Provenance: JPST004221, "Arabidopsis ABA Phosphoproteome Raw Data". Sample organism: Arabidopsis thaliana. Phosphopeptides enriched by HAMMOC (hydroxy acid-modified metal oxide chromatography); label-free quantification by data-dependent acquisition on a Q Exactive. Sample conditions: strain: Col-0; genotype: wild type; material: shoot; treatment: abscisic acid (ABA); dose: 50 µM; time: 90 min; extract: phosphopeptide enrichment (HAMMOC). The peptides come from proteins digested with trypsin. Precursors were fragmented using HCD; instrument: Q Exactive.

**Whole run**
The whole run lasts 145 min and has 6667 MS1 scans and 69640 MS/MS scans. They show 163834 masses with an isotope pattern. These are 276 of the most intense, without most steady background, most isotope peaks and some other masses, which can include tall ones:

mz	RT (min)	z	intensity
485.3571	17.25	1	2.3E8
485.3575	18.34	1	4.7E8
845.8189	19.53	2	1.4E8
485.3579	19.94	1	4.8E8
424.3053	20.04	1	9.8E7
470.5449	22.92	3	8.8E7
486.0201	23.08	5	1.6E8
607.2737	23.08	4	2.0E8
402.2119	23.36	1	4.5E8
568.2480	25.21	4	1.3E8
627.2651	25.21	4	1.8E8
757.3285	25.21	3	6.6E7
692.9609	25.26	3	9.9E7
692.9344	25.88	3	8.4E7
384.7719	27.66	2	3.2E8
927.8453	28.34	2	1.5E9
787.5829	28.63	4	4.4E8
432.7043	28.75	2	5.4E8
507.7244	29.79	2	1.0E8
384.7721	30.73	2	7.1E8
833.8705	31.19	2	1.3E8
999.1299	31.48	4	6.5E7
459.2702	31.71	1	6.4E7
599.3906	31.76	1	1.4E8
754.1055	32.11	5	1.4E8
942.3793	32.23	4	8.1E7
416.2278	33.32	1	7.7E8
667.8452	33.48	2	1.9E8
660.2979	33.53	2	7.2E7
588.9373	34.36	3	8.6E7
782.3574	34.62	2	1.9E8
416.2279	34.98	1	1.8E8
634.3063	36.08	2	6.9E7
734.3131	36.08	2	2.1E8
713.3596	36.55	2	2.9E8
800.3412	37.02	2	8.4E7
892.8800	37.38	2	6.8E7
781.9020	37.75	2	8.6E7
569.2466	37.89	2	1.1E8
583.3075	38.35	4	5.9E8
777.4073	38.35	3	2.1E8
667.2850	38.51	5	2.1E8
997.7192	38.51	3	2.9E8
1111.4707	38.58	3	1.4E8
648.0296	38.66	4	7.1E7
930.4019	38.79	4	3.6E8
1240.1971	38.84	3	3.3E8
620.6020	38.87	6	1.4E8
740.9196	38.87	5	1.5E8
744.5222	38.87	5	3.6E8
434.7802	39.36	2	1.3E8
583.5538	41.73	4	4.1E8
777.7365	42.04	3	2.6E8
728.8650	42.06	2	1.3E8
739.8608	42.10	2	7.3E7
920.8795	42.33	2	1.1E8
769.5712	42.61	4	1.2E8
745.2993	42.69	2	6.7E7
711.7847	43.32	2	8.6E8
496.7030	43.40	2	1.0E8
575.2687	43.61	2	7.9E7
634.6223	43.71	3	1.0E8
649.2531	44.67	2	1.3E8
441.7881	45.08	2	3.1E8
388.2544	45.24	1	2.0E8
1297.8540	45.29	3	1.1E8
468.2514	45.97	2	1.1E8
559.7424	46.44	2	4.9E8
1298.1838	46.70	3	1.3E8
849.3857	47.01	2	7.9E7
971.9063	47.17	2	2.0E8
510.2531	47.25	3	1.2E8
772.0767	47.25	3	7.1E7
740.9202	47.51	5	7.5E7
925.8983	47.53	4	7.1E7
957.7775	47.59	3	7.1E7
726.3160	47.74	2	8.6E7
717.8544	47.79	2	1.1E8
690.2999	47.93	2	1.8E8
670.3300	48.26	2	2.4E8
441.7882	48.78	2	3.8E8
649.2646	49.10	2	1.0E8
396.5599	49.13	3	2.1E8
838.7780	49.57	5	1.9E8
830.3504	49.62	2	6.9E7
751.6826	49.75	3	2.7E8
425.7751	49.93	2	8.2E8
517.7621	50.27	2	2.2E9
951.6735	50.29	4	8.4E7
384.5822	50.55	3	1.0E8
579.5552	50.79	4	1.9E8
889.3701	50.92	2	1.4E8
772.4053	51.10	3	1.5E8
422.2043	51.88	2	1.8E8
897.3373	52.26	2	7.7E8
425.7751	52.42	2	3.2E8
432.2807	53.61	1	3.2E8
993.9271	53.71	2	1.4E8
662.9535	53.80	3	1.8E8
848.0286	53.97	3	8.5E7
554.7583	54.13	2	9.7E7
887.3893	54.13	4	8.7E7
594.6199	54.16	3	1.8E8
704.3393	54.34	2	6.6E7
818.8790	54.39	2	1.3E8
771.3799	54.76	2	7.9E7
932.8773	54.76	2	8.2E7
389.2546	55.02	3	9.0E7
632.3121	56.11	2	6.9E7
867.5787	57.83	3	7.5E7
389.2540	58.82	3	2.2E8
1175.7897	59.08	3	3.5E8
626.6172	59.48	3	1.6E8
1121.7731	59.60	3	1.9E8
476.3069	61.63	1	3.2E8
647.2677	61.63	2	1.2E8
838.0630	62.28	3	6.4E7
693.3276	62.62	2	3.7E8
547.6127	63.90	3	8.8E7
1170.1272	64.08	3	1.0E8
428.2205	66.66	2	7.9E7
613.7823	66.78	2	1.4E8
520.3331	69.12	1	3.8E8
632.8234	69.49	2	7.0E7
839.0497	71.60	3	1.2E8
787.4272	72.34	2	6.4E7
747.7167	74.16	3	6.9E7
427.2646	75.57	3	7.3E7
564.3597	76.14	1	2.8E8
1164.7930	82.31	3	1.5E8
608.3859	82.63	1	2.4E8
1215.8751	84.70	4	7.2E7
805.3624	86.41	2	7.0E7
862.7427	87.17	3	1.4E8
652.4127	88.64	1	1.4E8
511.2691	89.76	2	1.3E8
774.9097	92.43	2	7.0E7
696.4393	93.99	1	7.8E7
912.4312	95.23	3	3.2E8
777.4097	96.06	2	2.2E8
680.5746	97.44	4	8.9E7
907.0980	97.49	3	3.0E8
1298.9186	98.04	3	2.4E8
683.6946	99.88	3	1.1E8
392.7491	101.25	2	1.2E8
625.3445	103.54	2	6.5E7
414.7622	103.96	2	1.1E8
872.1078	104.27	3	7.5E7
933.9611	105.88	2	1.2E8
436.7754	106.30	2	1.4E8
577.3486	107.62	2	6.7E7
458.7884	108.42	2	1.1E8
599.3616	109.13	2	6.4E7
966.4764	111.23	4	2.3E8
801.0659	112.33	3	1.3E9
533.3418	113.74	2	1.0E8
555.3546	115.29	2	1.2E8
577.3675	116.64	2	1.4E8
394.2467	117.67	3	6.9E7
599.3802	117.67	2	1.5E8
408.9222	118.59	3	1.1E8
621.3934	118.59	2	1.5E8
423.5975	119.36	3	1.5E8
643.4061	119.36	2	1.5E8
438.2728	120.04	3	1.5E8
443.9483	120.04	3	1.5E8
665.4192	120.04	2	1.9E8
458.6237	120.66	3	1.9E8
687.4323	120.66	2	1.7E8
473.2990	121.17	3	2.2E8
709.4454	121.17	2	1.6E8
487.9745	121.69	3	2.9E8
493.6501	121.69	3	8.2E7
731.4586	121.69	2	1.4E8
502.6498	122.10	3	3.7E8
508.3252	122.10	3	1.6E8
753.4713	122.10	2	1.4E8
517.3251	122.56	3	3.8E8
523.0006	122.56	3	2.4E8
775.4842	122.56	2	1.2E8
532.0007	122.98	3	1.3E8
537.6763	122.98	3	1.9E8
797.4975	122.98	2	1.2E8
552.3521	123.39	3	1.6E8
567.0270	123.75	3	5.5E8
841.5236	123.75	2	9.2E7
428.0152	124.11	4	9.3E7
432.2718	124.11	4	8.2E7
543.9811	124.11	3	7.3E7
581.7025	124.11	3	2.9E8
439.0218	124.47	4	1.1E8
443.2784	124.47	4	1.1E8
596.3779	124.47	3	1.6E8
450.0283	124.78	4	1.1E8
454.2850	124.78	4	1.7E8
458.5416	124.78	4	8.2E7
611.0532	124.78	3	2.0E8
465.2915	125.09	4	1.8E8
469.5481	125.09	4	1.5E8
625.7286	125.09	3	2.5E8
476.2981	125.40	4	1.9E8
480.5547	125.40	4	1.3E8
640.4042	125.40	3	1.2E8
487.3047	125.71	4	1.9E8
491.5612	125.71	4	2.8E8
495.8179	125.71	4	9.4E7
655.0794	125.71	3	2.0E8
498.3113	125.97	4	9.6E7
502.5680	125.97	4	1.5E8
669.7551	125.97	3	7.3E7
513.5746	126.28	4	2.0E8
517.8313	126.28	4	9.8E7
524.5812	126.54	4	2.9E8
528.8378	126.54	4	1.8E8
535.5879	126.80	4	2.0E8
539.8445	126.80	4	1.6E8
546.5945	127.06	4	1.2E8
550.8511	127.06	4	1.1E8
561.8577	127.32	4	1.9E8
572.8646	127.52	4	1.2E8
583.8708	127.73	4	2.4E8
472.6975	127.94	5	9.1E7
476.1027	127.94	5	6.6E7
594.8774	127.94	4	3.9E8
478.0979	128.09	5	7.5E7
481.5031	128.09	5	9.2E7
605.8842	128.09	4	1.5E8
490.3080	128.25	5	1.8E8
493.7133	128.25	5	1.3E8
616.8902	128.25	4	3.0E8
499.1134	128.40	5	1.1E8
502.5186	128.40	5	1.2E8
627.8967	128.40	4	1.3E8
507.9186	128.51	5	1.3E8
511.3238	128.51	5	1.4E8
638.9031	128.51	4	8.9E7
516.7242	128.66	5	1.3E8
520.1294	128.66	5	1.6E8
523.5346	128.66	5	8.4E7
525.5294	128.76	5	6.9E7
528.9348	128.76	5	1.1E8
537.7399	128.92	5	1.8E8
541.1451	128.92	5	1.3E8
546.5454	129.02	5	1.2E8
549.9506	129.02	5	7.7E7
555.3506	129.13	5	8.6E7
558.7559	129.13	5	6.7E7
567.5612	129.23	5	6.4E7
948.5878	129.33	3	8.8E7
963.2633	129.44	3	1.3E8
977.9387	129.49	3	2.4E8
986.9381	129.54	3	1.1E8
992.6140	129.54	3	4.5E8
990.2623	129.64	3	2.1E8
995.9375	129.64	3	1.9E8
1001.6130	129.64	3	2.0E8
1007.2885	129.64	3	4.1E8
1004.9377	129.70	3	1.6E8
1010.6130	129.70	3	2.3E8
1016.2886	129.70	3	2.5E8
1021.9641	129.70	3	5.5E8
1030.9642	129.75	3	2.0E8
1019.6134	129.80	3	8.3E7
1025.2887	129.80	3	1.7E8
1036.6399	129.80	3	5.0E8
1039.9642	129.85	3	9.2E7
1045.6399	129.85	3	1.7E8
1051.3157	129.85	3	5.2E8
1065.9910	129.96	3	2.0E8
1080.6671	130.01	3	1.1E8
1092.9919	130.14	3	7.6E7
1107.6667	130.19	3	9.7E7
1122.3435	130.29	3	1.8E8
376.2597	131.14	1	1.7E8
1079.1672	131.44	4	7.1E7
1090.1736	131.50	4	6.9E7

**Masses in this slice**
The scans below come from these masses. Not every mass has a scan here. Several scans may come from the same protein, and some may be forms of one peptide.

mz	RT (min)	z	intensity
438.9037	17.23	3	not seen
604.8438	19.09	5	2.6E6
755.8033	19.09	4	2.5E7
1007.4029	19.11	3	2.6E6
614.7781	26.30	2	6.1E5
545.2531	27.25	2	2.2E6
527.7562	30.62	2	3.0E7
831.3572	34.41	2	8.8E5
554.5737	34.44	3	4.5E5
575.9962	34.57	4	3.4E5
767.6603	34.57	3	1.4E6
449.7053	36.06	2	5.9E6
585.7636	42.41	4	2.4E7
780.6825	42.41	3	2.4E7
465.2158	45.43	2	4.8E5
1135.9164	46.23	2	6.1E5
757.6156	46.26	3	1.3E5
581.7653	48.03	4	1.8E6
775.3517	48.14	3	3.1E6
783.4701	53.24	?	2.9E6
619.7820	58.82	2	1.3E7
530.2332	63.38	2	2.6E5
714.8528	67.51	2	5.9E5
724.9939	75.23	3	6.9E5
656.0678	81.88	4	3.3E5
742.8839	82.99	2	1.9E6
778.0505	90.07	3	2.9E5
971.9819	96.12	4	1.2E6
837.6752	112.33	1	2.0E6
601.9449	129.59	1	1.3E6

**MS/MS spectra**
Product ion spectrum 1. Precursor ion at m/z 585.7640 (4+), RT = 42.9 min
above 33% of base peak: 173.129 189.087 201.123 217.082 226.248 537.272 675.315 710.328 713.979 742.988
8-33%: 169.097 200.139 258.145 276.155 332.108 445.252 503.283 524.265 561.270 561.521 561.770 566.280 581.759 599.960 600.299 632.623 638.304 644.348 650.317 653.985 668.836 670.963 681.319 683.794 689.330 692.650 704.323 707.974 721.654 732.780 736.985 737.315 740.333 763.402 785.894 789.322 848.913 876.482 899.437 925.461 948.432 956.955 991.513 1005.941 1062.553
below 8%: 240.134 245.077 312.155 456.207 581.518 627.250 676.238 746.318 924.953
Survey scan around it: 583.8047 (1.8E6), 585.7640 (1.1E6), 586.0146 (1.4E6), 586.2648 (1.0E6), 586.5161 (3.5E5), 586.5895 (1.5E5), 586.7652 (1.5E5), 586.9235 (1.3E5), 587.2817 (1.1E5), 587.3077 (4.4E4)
Call: LSEDTGS[Phospho]PHHHADILM[Oxidation]VQEK
Reliability: almost certain
Annotation: 276.155 y2 | 503.283 y4 | 650.317 y5 | 763.402 y6 | 876.482 y7 | 991.513 y8 | 1062.553 y9 | 668.836 y11^2 | 785.894 y13^2 | 524.265 y13^3 | 948.432 y16^2 | 632.623 y16^3 | 1005.941 y17^2 | 670.963 y17^3 | 713.979 y18^3 | 742.988 y19^3 | 201.123 b2 | 732.780 b13^2 | 789.322 b14^2 | 258.145 y2-H2O | 848.913 y15-H3PO4^2 | 899.437 y16-H3PO4^2 | 956.955 y17-H3PO4^2 | 312.155 b3-H2O | 683.794 b13-H3PO4^2 | 740.333 b14-H3PO4^2 | 173.129 a2 | 561.270 precursor-H3PO4^4 | 189.087 internal SE-CO | 217.082 internal SE | 245.077 internal ED | 332.108 internal SED | 561.521 precursor-H3PO4^4 isotope | 561.770 precursor-H3PO4^4 2nd isotope

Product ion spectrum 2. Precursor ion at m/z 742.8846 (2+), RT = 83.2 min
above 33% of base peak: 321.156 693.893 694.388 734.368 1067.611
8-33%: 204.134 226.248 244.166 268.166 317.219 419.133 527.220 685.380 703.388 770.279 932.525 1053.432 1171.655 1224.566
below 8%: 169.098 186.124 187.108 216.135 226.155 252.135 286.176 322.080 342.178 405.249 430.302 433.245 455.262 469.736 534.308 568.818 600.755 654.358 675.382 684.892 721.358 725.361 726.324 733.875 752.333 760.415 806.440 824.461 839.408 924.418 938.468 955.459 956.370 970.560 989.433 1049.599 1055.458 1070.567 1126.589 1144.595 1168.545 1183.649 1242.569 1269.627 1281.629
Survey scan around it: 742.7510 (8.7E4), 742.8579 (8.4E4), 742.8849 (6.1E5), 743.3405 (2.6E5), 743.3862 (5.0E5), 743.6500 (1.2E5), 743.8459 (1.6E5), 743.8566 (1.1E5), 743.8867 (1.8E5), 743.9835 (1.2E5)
Call: SKGS[Phospho]LGSLNMIIGK
Reliability: highly likely
Annotation: 204.134 y2 | 317.219 y3 | 430.302 y4 | 675.382 y6 | 932.525 y9 | 1269.627 y12 | 216.135 b2 | 924.418 b9 | 1055.458 b10 | 1168.545 b11 | 1281.629 b12 | 186.124 y2-H2O | 187.108 y2-NH3 | 1171.655 y12-H3PO4 | 342.178 b4-H3PO4 | 455.262 b5-H3PO4 | 1070.567 b11-H3PO4 | 1183.649 b12-H3PO4 | 693.893 precursor-H3PO4^2 | 733.875 precursor-H2O^2 | 734.368 precursor-NH3^2

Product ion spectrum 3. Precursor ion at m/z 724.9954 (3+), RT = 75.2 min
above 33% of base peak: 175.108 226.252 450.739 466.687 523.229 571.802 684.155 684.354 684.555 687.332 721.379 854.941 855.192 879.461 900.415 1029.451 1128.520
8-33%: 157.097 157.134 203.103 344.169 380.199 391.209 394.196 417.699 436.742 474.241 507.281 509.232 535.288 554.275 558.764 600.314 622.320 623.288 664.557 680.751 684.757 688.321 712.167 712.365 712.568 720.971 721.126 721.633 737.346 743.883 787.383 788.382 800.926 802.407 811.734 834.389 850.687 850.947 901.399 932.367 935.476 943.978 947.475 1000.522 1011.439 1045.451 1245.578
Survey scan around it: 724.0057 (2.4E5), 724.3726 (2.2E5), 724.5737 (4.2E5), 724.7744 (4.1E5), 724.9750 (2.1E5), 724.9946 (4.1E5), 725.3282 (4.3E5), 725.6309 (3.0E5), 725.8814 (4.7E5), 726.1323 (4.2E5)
Call: PGHVYS[Phospho]PNLVEYDSPYQK
Reliability: almost certain
Annotation: 535.288 y4 | 622.320 y5 | 737.346 y6 | 900.415 y7 | 1029.451 y8 | 1128.520 y9 | 391.209 b4 | 554.275 b5 | 932.367 b8 | 466.687 b8^2 | 1045.451 b9 | 523.229 b9^2 | 1011.439 y8-H2O | 623.288 b6-H3PO4 | 834.389 b8-H3PO4 | 417.699 b8-H3PO4^2 | 947.475 b9-H3PO4 | 474.241 b9-H3PO4^2

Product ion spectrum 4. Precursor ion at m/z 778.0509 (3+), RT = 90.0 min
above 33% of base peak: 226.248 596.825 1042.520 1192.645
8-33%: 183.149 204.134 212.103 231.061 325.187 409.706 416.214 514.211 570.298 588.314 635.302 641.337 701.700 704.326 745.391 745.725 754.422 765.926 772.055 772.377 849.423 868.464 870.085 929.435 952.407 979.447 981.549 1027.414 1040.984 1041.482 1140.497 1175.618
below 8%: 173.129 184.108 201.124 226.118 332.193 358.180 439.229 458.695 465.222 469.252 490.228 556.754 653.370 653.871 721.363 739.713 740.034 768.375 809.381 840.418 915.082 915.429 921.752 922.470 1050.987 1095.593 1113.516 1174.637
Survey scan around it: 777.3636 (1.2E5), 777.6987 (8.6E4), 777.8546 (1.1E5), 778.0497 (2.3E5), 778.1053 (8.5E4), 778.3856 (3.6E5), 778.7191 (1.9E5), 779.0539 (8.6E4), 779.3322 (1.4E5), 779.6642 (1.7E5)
Call: DDYKIS[Phospho]PQIPNLNLATHQGK
Reliability: almost certain
Annotation: 204.134 y2 | 332.193 y3 | 469.252 y4 | 570.298 y5 | 641.337 y6 | 754.422 y7 | 868.464 y8 | 981.549 y9 | 1095.593 y10 | 1192.645 y11 | 596.825 y11^2 | 653.370 y12^2 | 765.926 y14^2 | 849.423 y15^2 | 231.061 b2 | 635.302 b5 | 1027.414 b8 | 514.211 b8^2 | 1140.497 b9 | 1174.637 y11-H2O | 1175.618 y11-NH3 | 588.314 y11-NH3^2 | 840.418 y15-H2O^2 | 704.326 b6-H3PO4 | 929.435 b8-H3PO4 | 465.222 b8-H3PO4^2 | 1042.520 b9-H3PO4 | 745.391 precursor-H3PO4^3 | 772.377 precursor-NH3^3 | 184.108 internal PN-CO | 212.103 internal PN | 226.118 internal PQ | 325.187 internal IPN | 439.229 internal PNLN | 653.871 y12^2 isotope | 745.725 precursor-H3PO4^3 isotope

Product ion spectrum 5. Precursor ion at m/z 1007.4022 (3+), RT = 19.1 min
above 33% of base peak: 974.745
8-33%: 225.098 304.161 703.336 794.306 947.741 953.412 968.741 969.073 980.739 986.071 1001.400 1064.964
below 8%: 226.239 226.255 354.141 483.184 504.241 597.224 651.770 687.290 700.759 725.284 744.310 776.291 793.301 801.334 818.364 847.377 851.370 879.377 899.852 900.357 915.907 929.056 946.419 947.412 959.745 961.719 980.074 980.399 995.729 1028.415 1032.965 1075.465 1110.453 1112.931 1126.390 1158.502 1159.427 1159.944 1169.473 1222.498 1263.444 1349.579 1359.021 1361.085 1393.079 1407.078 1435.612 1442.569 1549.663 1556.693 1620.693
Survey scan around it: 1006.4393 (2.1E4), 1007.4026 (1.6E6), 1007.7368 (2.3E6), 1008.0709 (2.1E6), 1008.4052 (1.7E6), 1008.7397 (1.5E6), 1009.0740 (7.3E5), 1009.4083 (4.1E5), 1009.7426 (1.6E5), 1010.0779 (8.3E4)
Call: HSEENQS[Phospho]PHHHANNVM[Oxidation]EQDQAAEER
Reliability: almost certain
Annotation: 304.161 y2 | 504.241 y4 | 703.336 y6 | 818.364 y7 | 946.419 y8 | 1075.465 y9 | 1222.498 y10 | 1435.612 y12 | 1549.663 y13 | 1620.693 y14 | 879.377 y15^2 | 1064.964 y18^2 | 961.719 y24^3 | 225.098 b2 | 354.141 b3 | 483.184 b4 | 597.224 b5 | 725.284 b6 | 1126.390 b9 | 1263.444 b10 | 700.759 b11^2 | 793.301 b13^2 | 899.852 b15^2 | 1159.427 b19^2 | 1359.021 b23^2 | 801.334 y7-NH3 | 1158.502 y10-CH4SO | 1556.693 y14-CH4SO | 847.377 y15-CH4SO^2 | 1032.965 y18-CH4SO^2 | 1349.579 y23-H3PO4^2 | 1393.079 y24-H3PO4^2 | 794.306 b7-H3PO4 | 1028.415 b9-H3PO4 | 651.770 b11-H3PO4^2 | 687.290 b12-H3PO4^2 | 744.310 b13-H3PO4^2 | 1110.453 b19-H3PO4^2 | 974.745 precursor-H3PO4^3 | 986.071 precursor-CH4SO^3 | 1001.400 precursor-H2O^3 | 900.357 b15^2 isotope

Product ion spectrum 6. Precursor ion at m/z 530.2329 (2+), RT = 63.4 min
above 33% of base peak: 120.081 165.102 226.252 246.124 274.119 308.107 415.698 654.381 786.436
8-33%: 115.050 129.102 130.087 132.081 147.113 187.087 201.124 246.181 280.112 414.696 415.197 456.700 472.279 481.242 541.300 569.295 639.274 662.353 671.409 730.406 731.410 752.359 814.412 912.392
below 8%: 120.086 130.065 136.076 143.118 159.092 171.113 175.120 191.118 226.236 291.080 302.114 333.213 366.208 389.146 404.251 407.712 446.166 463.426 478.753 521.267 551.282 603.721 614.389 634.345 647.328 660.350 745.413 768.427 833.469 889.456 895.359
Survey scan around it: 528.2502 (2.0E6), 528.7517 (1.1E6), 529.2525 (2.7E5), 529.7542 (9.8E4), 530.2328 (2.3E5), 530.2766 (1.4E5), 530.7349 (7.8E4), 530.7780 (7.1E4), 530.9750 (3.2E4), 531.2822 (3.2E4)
Call: FC[Carbamidomethyl]IS[Phospho]PEVK
Reliability: almost certain
Annotation: 147.113 y1 | 246.181 y2 | 472.279 y4 | 639.274 y5 | 752.359 y6 | 912.392 y7 | 456.700 y7^2 | 308.107 b2 | 129.102 y1-H2O | 130.087 y1-NH3 | 541.300 y5-H3PO4 | 654.381 y6-H3PO4 | 814.412 y7-H3PO4 | 407.712 y7-H3PO4^2 | 280.112 a2 | 481.242 precursor-H3PO4^2 | 120.081 F immonium

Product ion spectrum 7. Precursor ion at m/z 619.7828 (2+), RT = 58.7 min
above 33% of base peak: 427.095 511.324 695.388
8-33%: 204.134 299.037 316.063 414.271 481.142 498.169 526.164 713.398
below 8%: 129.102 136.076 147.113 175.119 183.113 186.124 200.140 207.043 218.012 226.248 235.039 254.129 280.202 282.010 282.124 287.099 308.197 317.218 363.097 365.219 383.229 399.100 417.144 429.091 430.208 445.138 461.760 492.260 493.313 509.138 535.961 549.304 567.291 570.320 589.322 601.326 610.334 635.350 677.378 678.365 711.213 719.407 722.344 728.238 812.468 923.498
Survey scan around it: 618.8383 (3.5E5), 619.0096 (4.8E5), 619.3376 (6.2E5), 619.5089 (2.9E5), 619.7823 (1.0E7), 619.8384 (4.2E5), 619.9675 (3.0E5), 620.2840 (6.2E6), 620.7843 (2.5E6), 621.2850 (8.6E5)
Call: none found

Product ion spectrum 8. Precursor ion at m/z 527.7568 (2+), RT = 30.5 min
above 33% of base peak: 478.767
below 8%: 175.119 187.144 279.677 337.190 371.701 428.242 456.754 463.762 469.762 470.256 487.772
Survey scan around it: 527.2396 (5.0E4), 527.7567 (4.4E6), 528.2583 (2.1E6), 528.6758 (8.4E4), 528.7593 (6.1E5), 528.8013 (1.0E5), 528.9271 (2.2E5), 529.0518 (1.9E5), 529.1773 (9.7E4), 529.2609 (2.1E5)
Call: TLS[Phospho]DLNRR
Reliability: highly likely
Annotation: 175.119 y1 | 279.677 y4^2 | 337.190 y5^2 | 428.242 y3-NH3 | 371.701 y6-H3PO4^2 | 187.144 a2 | 478.767 precursor-H3PO4^2

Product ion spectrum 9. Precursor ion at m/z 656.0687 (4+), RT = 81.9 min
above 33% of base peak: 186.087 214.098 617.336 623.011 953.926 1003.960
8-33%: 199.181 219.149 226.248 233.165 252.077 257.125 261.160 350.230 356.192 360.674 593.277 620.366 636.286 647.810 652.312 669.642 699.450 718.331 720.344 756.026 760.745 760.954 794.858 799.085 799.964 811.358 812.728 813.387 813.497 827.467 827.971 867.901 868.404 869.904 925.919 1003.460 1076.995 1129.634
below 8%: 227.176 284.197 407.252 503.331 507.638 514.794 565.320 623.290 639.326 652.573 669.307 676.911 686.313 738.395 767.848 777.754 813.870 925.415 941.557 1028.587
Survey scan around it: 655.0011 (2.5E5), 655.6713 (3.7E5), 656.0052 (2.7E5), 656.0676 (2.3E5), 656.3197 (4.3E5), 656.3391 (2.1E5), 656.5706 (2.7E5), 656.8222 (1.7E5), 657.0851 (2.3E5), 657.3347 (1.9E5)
Call: GQAVLFVGDLSYADRYPNHDNNR
Reliability: almost certain
Annotation: 593.277 y9^2 | 686.313 y11^2 | 767.848 y12^2 | 811.358 y13^2 | 867.901 y14^2 | 925.415 y15^2 | 953.926 y16^2 | 636.286 y16^3 | 1003.460 y17^2 | 669.307 y17^3 | 1076.995 y18^2 | 718.331 y18^3 | 756.026 y19^3 | 812.728 y21^3 | 186.087 b2 | 257.125 b3 | 356.192 b4 | 284.197 internal AVL | 669.642 y17^3 isotope | 868.404 y14^2 isotope | 925.919 y15^2 isotope | 1003.960 y17^2 isotope

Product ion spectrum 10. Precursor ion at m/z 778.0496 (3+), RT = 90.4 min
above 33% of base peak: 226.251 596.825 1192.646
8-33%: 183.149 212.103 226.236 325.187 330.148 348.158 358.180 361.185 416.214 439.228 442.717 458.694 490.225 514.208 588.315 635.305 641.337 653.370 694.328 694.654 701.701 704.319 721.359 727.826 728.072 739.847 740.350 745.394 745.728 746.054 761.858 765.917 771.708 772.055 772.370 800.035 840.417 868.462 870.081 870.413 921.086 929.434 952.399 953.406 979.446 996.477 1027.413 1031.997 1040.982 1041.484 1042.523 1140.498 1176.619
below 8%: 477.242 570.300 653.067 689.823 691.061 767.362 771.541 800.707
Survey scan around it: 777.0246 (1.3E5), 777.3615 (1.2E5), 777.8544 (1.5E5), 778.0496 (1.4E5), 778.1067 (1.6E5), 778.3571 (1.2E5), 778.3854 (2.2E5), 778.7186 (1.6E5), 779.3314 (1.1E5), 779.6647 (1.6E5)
The same precursor as scan 4 and at about the same time. Shared peaks include that scan's b9, y5, y6, y8, y11, y11^2, y12^2 and y14^2.
Call: DDYKIS[Phospho]PQIPNLNLATHQGK
Reliability: highly likely
Annotation: 570.300 y5 | 641.337 y6 | 868.462 y8 | 1192.646 y11 | 596.825 y11^2 | 653.370 y12^2 | 765.917 y14^2 | 635.305 b5 | 1027.413 b8 | 514.208 b8^2 | 1140.498 b9 | 588.315 y11-NH3^2 | 840.417 y15-H2O^2 | 704.319 b6-H3PO4 | 929.434 b8-H3PO4 | 1042.523 b9-H3PO4 | 745.394 precursor-H3PO4^3 | 772.370 precursor-NH3^3 | 325.187 internal IPN | 439.228 internal PNLN | 745.728 precursor-H3PO4^3 isotope

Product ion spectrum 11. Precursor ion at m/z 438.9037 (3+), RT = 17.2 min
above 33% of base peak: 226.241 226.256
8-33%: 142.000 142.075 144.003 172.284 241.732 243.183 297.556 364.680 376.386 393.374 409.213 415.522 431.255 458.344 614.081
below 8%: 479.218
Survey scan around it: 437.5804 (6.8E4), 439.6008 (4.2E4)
Call: not identified

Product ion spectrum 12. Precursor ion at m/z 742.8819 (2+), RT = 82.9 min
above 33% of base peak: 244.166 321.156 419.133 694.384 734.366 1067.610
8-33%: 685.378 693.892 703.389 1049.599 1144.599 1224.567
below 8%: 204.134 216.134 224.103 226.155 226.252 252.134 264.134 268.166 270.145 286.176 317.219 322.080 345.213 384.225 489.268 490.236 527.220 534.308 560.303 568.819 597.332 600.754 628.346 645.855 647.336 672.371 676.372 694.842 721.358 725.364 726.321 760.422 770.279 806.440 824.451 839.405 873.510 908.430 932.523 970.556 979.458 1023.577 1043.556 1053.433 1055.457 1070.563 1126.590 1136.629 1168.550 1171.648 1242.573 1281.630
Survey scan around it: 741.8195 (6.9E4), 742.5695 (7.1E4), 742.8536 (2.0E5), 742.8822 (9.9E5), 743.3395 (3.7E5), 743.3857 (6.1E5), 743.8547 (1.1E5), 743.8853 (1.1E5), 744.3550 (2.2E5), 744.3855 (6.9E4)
The same precursor as scan 2 and at about the same time. Shared peaks include scan 2's b2, b10, b11, b12, y2, y3 and y9.
Call: SKGS[Phospho]LGSLNMIIGK
Reliability: more likely than not
Lower-ranked matches: S[Phospho]KGSLGSLNMIIGK (less likely); SKGSLGS[Phospho]LNMIIGK (less likely)
Annotation, assuming the first: 204.134 y2 | 317.219 y3 | 932.523 y9 | 216.134 b2 | 1055.457 b10 | 1168.550 b11 | 1281.630 b12 | 1171.648 y12-H3PO4 | 1070.563 b11-H3PO4 | 693.892 precursor-H3PO4^2 | 734.366 precursor-NH3^2

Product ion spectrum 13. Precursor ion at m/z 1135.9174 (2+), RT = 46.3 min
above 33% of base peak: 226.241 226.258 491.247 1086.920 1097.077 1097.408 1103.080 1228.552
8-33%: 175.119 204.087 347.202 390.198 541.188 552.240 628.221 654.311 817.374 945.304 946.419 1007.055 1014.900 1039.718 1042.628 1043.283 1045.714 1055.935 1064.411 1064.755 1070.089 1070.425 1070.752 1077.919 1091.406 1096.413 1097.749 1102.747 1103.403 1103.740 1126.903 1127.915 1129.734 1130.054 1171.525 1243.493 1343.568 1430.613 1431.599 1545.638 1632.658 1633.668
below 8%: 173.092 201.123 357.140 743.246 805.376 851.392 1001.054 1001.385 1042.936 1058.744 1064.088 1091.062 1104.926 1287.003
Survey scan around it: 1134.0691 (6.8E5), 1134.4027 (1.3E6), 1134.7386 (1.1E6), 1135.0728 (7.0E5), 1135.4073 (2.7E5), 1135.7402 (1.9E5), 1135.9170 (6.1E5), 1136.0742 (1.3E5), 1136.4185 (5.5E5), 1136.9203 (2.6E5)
Call: SGPDS[Phospho]DSDSDGPQEYYTGGEK
Reliability: highly likely
Lower-ranked matches: SGPDSDS[Phospho]DSDGPQEYYTGGEK (less likely)
Annotation, assuming the first: 390.198 y4 | 491.247 y5 | 654.311 y6 | 817.374 y7 | 946.419 y8 | 1171.525 y10 | 1228.552 y11 | 1343.568 y12 | 1430.613 y13 | 1545.638 y14 | 1632.658 y15 | 357.140 b4 | 1043.283 b10 | 1014.900 y19-H3PO4^2 | 541.188 b6-H3PO4 | 628.221 b7-H3PO4 | 743.246 b8-H3PO4 | 945.304 b10-H3PO4 | 1086.920 precursor-H3PO4^2 | 1126.903 precursor-H2O^2 | 1633.668 y15 isotope

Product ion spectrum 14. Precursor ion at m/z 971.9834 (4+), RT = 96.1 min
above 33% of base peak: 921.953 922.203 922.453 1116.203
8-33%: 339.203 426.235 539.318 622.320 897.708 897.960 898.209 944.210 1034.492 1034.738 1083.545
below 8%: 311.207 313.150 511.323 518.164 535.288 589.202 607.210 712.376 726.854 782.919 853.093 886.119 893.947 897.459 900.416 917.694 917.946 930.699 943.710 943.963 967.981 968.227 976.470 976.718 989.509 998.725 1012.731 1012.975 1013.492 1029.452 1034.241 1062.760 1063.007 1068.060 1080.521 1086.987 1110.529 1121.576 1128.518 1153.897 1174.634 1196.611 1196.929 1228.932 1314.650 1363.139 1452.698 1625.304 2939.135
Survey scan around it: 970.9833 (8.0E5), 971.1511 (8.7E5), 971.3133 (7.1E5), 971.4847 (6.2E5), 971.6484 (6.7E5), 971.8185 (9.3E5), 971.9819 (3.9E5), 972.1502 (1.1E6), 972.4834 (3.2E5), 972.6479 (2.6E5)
Relative to scan 3, this peptide measures about 1711.94 Da heavier. Shared peaks include that scan's y4, y5, y7, y8 and y9.
Call: ISPQIPNLNLATHQGKPGHVYS[Phospho]PNLVEYDSPYQK
Reliability: more likely than not
Lower-ranked matches: ISPQIPNLNLATHQGKPGHVY[Phospho]SPNLVEYDSPYQK (less likely)
Annotation, assuming the first: 535.288 y4 | 622.320 y5 | 900.416 y7 | 1029.452 y8 | 1128.518 y9 | 1452.698 y12 | 726.854 y12^2 | 1086.987 y18^2 | 1116.203 y29^3 | 1153.897 y30^3 | 1228.932 y32^3 | 921.953 y32^4 | 943.710 y33^4 | 426.235 b4 | 539.318 b5 | 511.323 a5 | 922.203 y32^4 isotope | 922.453 y32^4 2nd isotope | 943.963 y33^4 isotope | 944.210 y33^4 2nd isotope

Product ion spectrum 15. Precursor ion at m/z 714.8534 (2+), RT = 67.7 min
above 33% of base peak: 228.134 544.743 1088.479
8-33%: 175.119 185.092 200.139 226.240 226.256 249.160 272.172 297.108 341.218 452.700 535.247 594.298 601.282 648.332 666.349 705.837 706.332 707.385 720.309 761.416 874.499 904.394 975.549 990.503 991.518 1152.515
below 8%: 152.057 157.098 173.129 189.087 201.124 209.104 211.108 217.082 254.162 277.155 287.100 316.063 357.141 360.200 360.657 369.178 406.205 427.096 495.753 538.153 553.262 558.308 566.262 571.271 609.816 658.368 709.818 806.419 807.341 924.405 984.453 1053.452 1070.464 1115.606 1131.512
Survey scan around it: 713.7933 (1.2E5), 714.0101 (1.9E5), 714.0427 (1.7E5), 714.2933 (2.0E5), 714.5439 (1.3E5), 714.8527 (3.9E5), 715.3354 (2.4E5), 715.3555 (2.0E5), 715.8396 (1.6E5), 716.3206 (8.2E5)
Call: INIPSPSPPSS[Phospho]PR
Reliability: more likely than not
Lower-ranked matches: INIPSPSPPS[Phospho]SPR (less likely)
Annotation, assuming the first: 175.119 y1 | 272.172 y2 | 720.309 y6 | 360.657 y6^2 | 807.341 y7 | 904.394 y8 | 452.700 y8^2 | 1088.479 y10 | 544.743 y10^2 | 601.282 y11^2 | 228.134 b2 | 341.218 b3 | 254.162 y2-H2O | 806.419 y8-H3PO4 | 990.503 y10-H3PO4 | 1070.464 y10-H2O | 495.753 y10-H3PO4^2 | 211.108 b2-NH3 | 200.139 a2 | 705.837 precursor-H2O^2 | 706.332 precursor-NH3^2 | 157.098 internal PS-CO | 185.092 internal PS | 369.178 internal PSPS

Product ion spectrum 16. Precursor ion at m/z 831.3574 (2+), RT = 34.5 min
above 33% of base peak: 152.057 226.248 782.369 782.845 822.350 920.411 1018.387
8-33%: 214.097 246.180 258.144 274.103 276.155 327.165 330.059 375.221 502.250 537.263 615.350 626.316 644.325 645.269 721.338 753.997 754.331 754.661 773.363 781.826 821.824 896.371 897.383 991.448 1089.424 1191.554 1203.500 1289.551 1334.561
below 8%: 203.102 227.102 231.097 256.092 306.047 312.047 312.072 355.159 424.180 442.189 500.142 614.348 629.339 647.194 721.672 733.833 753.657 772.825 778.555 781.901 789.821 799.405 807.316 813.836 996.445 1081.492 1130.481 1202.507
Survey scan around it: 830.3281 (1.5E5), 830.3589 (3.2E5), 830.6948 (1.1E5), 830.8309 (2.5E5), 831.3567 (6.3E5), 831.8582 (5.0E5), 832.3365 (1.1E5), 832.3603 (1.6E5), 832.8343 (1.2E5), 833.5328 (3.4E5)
Call: EGSVSLAPDHS[Phospho]PEEK
Reliability: almost certain
Annotation: 276.155 y2 | 502.250 y4 | 1018.387 y8 | 1089.424 y9 | 1202.507 y10 | 1289.551 y11 | 645.269 y11^2 | 274.103 b3 | 644.325 b7 | 258.144 y2-H2O | 920.411 y8-H3PO4 | 991.448 y9-H3PO4 | 1191.554 y11-H3PO4 | 256.092 b3-H2O | 355.159 b4-H2O | 442.189 b5-H2O | 626.316 b7-H2O | 782.369 precursor-H3PO4^2 | 822.350 precursor-H2O^2 | 1203.500 y10 isotope

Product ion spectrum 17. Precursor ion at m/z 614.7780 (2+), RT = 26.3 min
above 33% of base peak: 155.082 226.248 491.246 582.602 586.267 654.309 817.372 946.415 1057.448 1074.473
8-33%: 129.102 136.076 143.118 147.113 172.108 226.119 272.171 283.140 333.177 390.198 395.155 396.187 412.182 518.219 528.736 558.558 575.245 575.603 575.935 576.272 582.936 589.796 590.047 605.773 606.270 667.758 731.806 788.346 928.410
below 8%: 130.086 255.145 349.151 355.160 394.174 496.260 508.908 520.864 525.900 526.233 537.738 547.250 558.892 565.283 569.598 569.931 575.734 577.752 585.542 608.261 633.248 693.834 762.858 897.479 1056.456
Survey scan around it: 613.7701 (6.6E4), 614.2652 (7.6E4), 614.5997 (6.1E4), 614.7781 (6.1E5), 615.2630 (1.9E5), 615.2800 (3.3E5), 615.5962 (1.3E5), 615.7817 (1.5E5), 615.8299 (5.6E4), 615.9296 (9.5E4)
Compared with scan 13, this peptide measures about 1042.28 Da lighter. The peaks in common include scan 13's y4, y5, y6, y7 and y8.
Call: GPQEYYTGGEK
Reliability: almost certain
Annotation: 147.113 y1 | 333.177 y3 | 390.198 y4 | 491.246 y5 | 654.309 y6 | 817.372 y7 | 946.415 y8 | 1074.473 y9 | 537.738 y9^2 | 586.267 y10^2 | 155.082 b2 | 283.140 b3 | 412.182 b4 | 575.245 b5 | 129.102 y1-H2O | 130.086 y1-NH3 | 928.410 y8-H2O | 1056.456 y9-H2O | 1057.448 y9-NH3 | 528.736 y9-H2O^2 | 577.752 y10-NH3^2 | 394.174 b4-H2O | 395.155 b4-NH3 | 255.145 a3 | 547.250 a5 | 605.773 precursor-H2O^2 | 606.270 precursor-NH3^2 | 226.119 internal PQ | 355.160 internal PQE | 136.076 Y immonium

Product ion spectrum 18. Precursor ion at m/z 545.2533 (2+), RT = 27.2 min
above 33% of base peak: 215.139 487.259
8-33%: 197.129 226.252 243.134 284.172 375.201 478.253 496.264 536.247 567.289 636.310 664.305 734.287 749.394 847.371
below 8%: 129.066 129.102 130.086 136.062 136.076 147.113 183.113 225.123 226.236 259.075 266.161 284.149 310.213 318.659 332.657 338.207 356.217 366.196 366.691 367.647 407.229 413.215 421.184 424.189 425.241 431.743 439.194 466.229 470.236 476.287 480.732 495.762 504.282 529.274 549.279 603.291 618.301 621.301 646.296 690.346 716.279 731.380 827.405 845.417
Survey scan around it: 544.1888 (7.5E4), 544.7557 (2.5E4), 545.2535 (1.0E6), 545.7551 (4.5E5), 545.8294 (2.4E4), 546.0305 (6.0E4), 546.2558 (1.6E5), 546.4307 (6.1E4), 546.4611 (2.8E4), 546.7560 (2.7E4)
Call: EIIS[Phospho]PGEHK
Reliability: almost certain
Annotation: 147.113 y1 | 284.172 y2 | 413.215 y3 | 470.236 y4 | 567.289 y5 | 284.149 y5^2 | 734.287 y6 | 367.647 y6^2 | 847.371 y7 | 424.189 y7^2 | 480.732 y8^2 | 243.134 b2 | 356.217 b3 | 129.102 y1-H2O | 130.086 y1-NH3 | 266.161 y2-H2O | 549.279 y5-H2O | 636.310 y6-H3PO4 | 716.279 y6-H2O | 318.659 y6-H3PO4^2 | 749.394 y7-H3PO4 | 375.201 y7-H3PO4^2 | 431.743 y8-H3PO4^2 | 225.123 b2-H2O | 338.207 b3-H2O | 425.241 b4-H3PO4 | 845.417 b8-H3PO4 | 215.139 a2 | 496.264 precursor-H3PO4^2 | 536.247 precursor-H2O^2 | 421.184 internal PGEH

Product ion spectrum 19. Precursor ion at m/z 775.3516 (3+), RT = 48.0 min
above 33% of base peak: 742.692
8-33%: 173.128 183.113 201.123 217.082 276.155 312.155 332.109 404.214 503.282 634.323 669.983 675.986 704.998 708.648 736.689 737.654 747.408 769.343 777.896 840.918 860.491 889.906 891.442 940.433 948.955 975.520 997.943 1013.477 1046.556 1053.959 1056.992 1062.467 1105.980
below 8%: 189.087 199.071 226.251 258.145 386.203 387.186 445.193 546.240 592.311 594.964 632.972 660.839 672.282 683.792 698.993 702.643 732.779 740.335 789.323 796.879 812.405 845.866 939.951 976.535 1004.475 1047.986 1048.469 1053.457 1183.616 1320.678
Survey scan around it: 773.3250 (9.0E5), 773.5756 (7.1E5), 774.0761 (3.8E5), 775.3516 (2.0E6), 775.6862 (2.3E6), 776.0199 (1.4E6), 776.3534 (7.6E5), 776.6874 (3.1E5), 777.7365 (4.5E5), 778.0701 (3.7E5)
Compared with scan 1, this peptide measures about 15.99 Da lighter. Shared peaks include scan 1's b2, b13^2, b14^2, y2 and y4. Moved by the same mass: that scan's y5 to 634.323, y6 to 747.408, y7 to 860.491, y8 to 975.520, y9 to 1046.556.
Call: LSEDTGS[Phospho]PHHHADILMVQEK
Reliability: almost certain
Annotation: 276.155 y2 | 404.214 y3 | 503.282 y4 | 634.323 y5 | 747.408 y6 | 860.491 y7 | 975.520 y8 | 1046.556 y9 | 1183.616 y10 | 592.311 y10^2 | 1320.678 y11 | 660.839 y11^2 | 777.896 y13^2 | 889.906 y15^2 | 940.433 y16^2 | 997.943 y17^2 | 1062.467 y18^2 | 708.648 y18^3 | 1105.980 y19^2 | 737.654 y19^3 | 201.123 b2 | 445.193 b4 | 546.240 b5 | 732.779 b13^2 | 789.323 b14^2 | 845.866 b15^2 | 258.145 y2-H2O | 386.203 y3-H2O | 387.186 y3-NH3 | 812.405 y14-H3PO4^2 | 840.918 y15-H3PO4^2 | 891.442 y16-H3PO4^2 | 948.955 y17-H3PO4^2 | 1013.477 y18-H3PO4^2 | 1053.457 y18-H2O^2 | 1053.959 y18-NH3^2 | 1056.992 y19-H3PO4^2 | 183.113 b2-H2O | 312.155 b3-H2O | 672.282 b7-H3PO4 | 683.792 b13-H3PO4^2 | 740.335 b14-H3PO4^2 | 796.879 b15-H3PO4^2 | 173.128 a2 | 742.692 precursor-H3PO4^3 | 769.343 precursor-H2O^3 | 189.087 internal SE-CO | 199.071 internal SE-H2O | 217.082 internal SE | 332.109 internal SED

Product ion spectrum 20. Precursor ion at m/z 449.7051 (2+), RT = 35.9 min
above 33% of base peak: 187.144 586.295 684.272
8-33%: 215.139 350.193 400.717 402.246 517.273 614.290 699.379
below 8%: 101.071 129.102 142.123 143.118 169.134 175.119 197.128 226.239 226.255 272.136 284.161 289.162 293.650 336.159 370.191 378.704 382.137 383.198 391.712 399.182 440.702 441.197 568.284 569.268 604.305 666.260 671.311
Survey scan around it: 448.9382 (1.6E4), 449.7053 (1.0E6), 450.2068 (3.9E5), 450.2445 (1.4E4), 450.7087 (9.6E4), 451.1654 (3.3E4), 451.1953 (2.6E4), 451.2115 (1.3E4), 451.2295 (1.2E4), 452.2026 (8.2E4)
Call: TLS[Phospho]DLNR
Reliability: almost certain
Annotation: 175.119 y1 | 289.162 y2 | 402.246 y3 | 517.273 y4 | 684.272 y5 | 399.182 y6^2 | 215.139 b2 | 382.137 b3 | 272.136 y2-NH3 | 586.295 y5-H3PO4 | 666.260 y5-H2O | 293.650 y5-H3PO4^2 | 699.379 y6-H3PO4 | 350.193 y6-H3PO4^2 | 197.128 b2-H2O | 284.161 b3-H3PO4 | 187.144 a2 | 400.717 precursor-H3PO4^2 | 440.702 precursor-H2O^2 | 441.197 precursor-NH3^2

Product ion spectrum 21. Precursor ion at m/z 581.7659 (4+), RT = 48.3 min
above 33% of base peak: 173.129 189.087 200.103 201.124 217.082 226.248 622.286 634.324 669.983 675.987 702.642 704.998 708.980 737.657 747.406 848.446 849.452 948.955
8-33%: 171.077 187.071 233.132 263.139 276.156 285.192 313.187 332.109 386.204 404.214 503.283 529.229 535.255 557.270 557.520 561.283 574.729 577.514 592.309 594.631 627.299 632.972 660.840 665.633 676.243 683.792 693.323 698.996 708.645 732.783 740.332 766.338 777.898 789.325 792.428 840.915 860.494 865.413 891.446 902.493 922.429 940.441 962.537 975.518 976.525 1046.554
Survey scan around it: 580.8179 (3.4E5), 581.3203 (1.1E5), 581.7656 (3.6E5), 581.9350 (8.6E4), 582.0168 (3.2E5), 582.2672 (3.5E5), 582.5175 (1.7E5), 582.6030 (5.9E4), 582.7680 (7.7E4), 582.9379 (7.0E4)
The same neutral mass as scan 19, at another charge and at about the same time. The peaks in common include scan 19's y7, y8, y9, y10^2, y11^2, y13^2, y18^3 and y19^3.
Call: LSEDTGS[Phospho]PHHHADILMVQEK
Reliability: highly likely
Annotation: 276.156 y2 | 404.214 y3 | 503.283 y4 | 634.324 y5 | 747.406 y6 | 860.494 y7 | 975.518 y8 | 1046.554 y9 | 592.309 y10^2 | 660.840 y11^2 | 777.898 y13^2 | 665.633 y17^3 | 708.645 y18^3 | 737.657 y19^3 | 201.124 b2 | 732.783 b13^2 | 789.325 b14^2 | 386.204 y3-H2O | 840.915 y15-H3PO4^2 | 891.446 y16-H3PO4^2 | 948.955 y17-H3PO4^2 | 683.792 b13-H3PO4^2 | 740.332 b14-H3PO4^2 | 173.129 a2 | 557.270 precursor-H3PO4^4 | 577.514 precursor-NH3^4 | 187.071 internal AD | 189.087 internal SE-CO | 217.082 internal SE | 332.109 internal SED | 557.520 precursor-H3PO4^4 isotope | 708.980 y18^3 isotope | 976.525 y8 isotope

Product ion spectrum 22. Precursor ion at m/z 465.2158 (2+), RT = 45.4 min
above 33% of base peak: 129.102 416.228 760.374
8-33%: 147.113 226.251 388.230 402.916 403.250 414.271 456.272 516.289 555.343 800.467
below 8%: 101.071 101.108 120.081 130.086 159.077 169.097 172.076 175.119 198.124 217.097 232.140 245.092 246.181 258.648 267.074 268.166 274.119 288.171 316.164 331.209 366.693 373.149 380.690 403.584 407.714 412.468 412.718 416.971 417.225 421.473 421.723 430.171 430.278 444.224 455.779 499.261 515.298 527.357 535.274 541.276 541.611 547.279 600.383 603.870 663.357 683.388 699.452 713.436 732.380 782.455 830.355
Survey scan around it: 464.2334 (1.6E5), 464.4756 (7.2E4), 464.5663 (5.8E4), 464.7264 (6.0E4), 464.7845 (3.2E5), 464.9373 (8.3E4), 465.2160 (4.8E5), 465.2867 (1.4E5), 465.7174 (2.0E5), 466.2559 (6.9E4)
Call: VS[Phospho]FQGVGR
Reliability: almost certain
Annotation: 175.119 y1 | 232.140 y2 | 331.209 y3 | 388.230 y4 | 516.289 y5 | 258.648 y5^2 | 663.357 y6 | 830.355 y7 | 267.074 b2 | 499.261 y5-NH3 | 732.380 y7-H3PO4 | 366.693 y7-H3PO4^2 | 169.097 b2-H3PO4 | 316.164 b3-H3PO4 | 444.224 b4-H3PO4 | 416.228 precursor-H3PO4^2 | 101.071 Q immonium | 120.081 F immonium
Likely interfering peptide: KSWIPAVK [z=2] - 147.113 y1 | 246.181 y2 | 414.271 y4 | 515.298 b4 | 527.357 y5 | 683.388 b6 | 713.436 y6 | 782.455 b7 | 800.467 y7

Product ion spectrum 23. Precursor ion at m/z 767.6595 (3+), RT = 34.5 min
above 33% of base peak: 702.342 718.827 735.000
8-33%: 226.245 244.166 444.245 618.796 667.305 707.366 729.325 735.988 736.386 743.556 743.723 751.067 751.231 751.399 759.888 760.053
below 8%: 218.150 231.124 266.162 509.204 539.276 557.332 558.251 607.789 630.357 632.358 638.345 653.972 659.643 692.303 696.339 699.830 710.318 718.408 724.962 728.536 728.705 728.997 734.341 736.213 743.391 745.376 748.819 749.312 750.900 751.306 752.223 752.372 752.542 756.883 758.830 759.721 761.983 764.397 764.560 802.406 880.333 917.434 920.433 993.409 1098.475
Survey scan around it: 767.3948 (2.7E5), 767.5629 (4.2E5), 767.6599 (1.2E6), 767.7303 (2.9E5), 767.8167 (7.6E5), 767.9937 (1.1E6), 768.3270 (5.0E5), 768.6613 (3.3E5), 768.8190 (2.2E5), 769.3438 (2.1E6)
Call: KHC[Carbamidomethyl]IVS[Phospho]PSVS[Phospho]EDGDNGSKPK
Reliability: highly likely
Annotation: 244.166 y2 | 630.357 y6 | 802.406 y8 | 917.434 y9 | 748.819 y14^2 | 724.962 y19^3 | 266.162 b2 | 539.276 b4 | 638.345 b5 | 558.251 y11-H3PO4^2 | 607.789 y12-H3PO4^2 | 699.830 y14-H3PO4^2 | 707.366 b6-H3PO4 | 735.000 precursor-H3PO4^3 | 761.983 precursor-NH3^3

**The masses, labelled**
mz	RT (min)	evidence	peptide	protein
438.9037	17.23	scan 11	unlabelled	-
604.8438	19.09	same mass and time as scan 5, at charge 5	HSEENQS[Phospho]PHHHANNVM[Oxidation]EQDQAAEER	ARID3
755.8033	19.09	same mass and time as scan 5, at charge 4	HSEENQS[Phospho]PHHHANNVM[Oxidation]EQDQAAEER	ARID3
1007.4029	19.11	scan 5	HSEENQS[Phospho]PHHHANNVM[Oxidation]EQDQAAEER	ARID3
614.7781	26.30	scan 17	GPQEYYTGGEK	PUX4
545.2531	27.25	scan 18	EIIS[Phospho]PGEHK	ARID3
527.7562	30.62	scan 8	TLS[Phospho]DLNRR	PUX4 (or a close relative)
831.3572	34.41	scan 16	EGSVSLAPDHS[Phospho]PEEK	T32E8.13
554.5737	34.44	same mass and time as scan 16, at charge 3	EGSVSLAPDHS[Phospho]PEEK	T32E8.13
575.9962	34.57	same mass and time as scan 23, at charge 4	KHC[Carbamidomethyl]IVS[Phospho]PSVS[Phospho]EDGDNGSKPK	T32E8.13
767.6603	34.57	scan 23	KHC[Carbamidomethyl]IVS[Phospho]PSVS[Phospho]EDGDNGSKPK	T32E8.13
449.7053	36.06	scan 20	TLS[Phospho]DLNR	PUX4 (or a close relative)
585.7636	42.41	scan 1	LSEDTGS[Phospho]PHHHADILM[Oxidation]VQEK	ARID3
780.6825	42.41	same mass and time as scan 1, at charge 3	LSEDTGS[Phospho]PHHHADILM[Oxidation]VQEK	ARID3
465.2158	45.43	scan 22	VS[Phospho]FQGVGR	PUX4 (or a close relative)
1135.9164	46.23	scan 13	SGPDS[Phospho]DSDSDGPQEYYTGGEK (site uncertain)	PUX4
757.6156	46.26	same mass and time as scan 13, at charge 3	SGPDS[Phospho]DSDSDGPQEYYTGGEK (site uncertain)	PUX4
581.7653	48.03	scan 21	LSEDTGS[Phospho]PHHHADILMVQEK	ARID3
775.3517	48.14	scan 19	LSEDTGS[Phospho]PHHHADILMVQEK	ARID3
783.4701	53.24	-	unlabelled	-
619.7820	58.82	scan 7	unlabelled	-
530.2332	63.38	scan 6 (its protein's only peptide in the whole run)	FC[Carbamidomethyl]IS[Phospho]PEVK	Lysine--tRNA ligase (A0A7G2ELN3) (rests on one peptide)
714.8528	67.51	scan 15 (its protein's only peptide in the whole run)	INIPSPSPPSS[Phospho]PR (site uncertain)	OFUT9 (rests on one peptide)
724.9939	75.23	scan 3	PGHVYS[Phospho]PNLVEYDSPYQK	RLT2
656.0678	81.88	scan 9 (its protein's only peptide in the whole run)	GQAVLFVGDLSYADRYPNHDNNR	PAP12 (rests on one peptide)
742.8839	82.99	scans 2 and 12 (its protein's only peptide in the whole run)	SKGS[Phospho]LGSLNMIIGK	BZIP68 (rests on one peptide)
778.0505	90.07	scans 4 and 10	DDYKIS[Phospho]PQIPNLNLATHQGK	RLT2
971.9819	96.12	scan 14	ISPQIPNLNLATHQGKPGHVYS[Phospho]PNLVEYDSPYQK (site uncertain)	RLT2
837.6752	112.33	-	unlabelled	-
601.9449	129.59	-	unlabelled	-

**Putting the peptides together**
- Scans 1, 5, 18, 19 and 21: 3 peptides of AT-rich interactive domain-containing protein 3 (ARID3, Q940Y3). These scans cover residues 170-189 and 213-246 of its 786 residues.
- Scans 3, 4, 10 and 14: 3 peptides of Homeobox-DDT domain protein RLT2 (RLT2, Q9FFH1). These scans cover residues 254-291 of its 1694 residues.
- Scans 8, 13, 17, 20 and 22: 5 peptides of Plant UBX domain-containing protein 4 (PUX4, Q8RWU7). These scans cover residues 20-48 and 180-187 of its 303 residues. 3 of the peptides could also come from a close relative.
- Scans 16 and 23: 2 peptides of Putative phorbol ester / diacylglycerol binding protein; 61157-67783 (T32E8.13, Q9CA14). These scans cover residues 718-732 and 1374-1393 of its 1506 residues.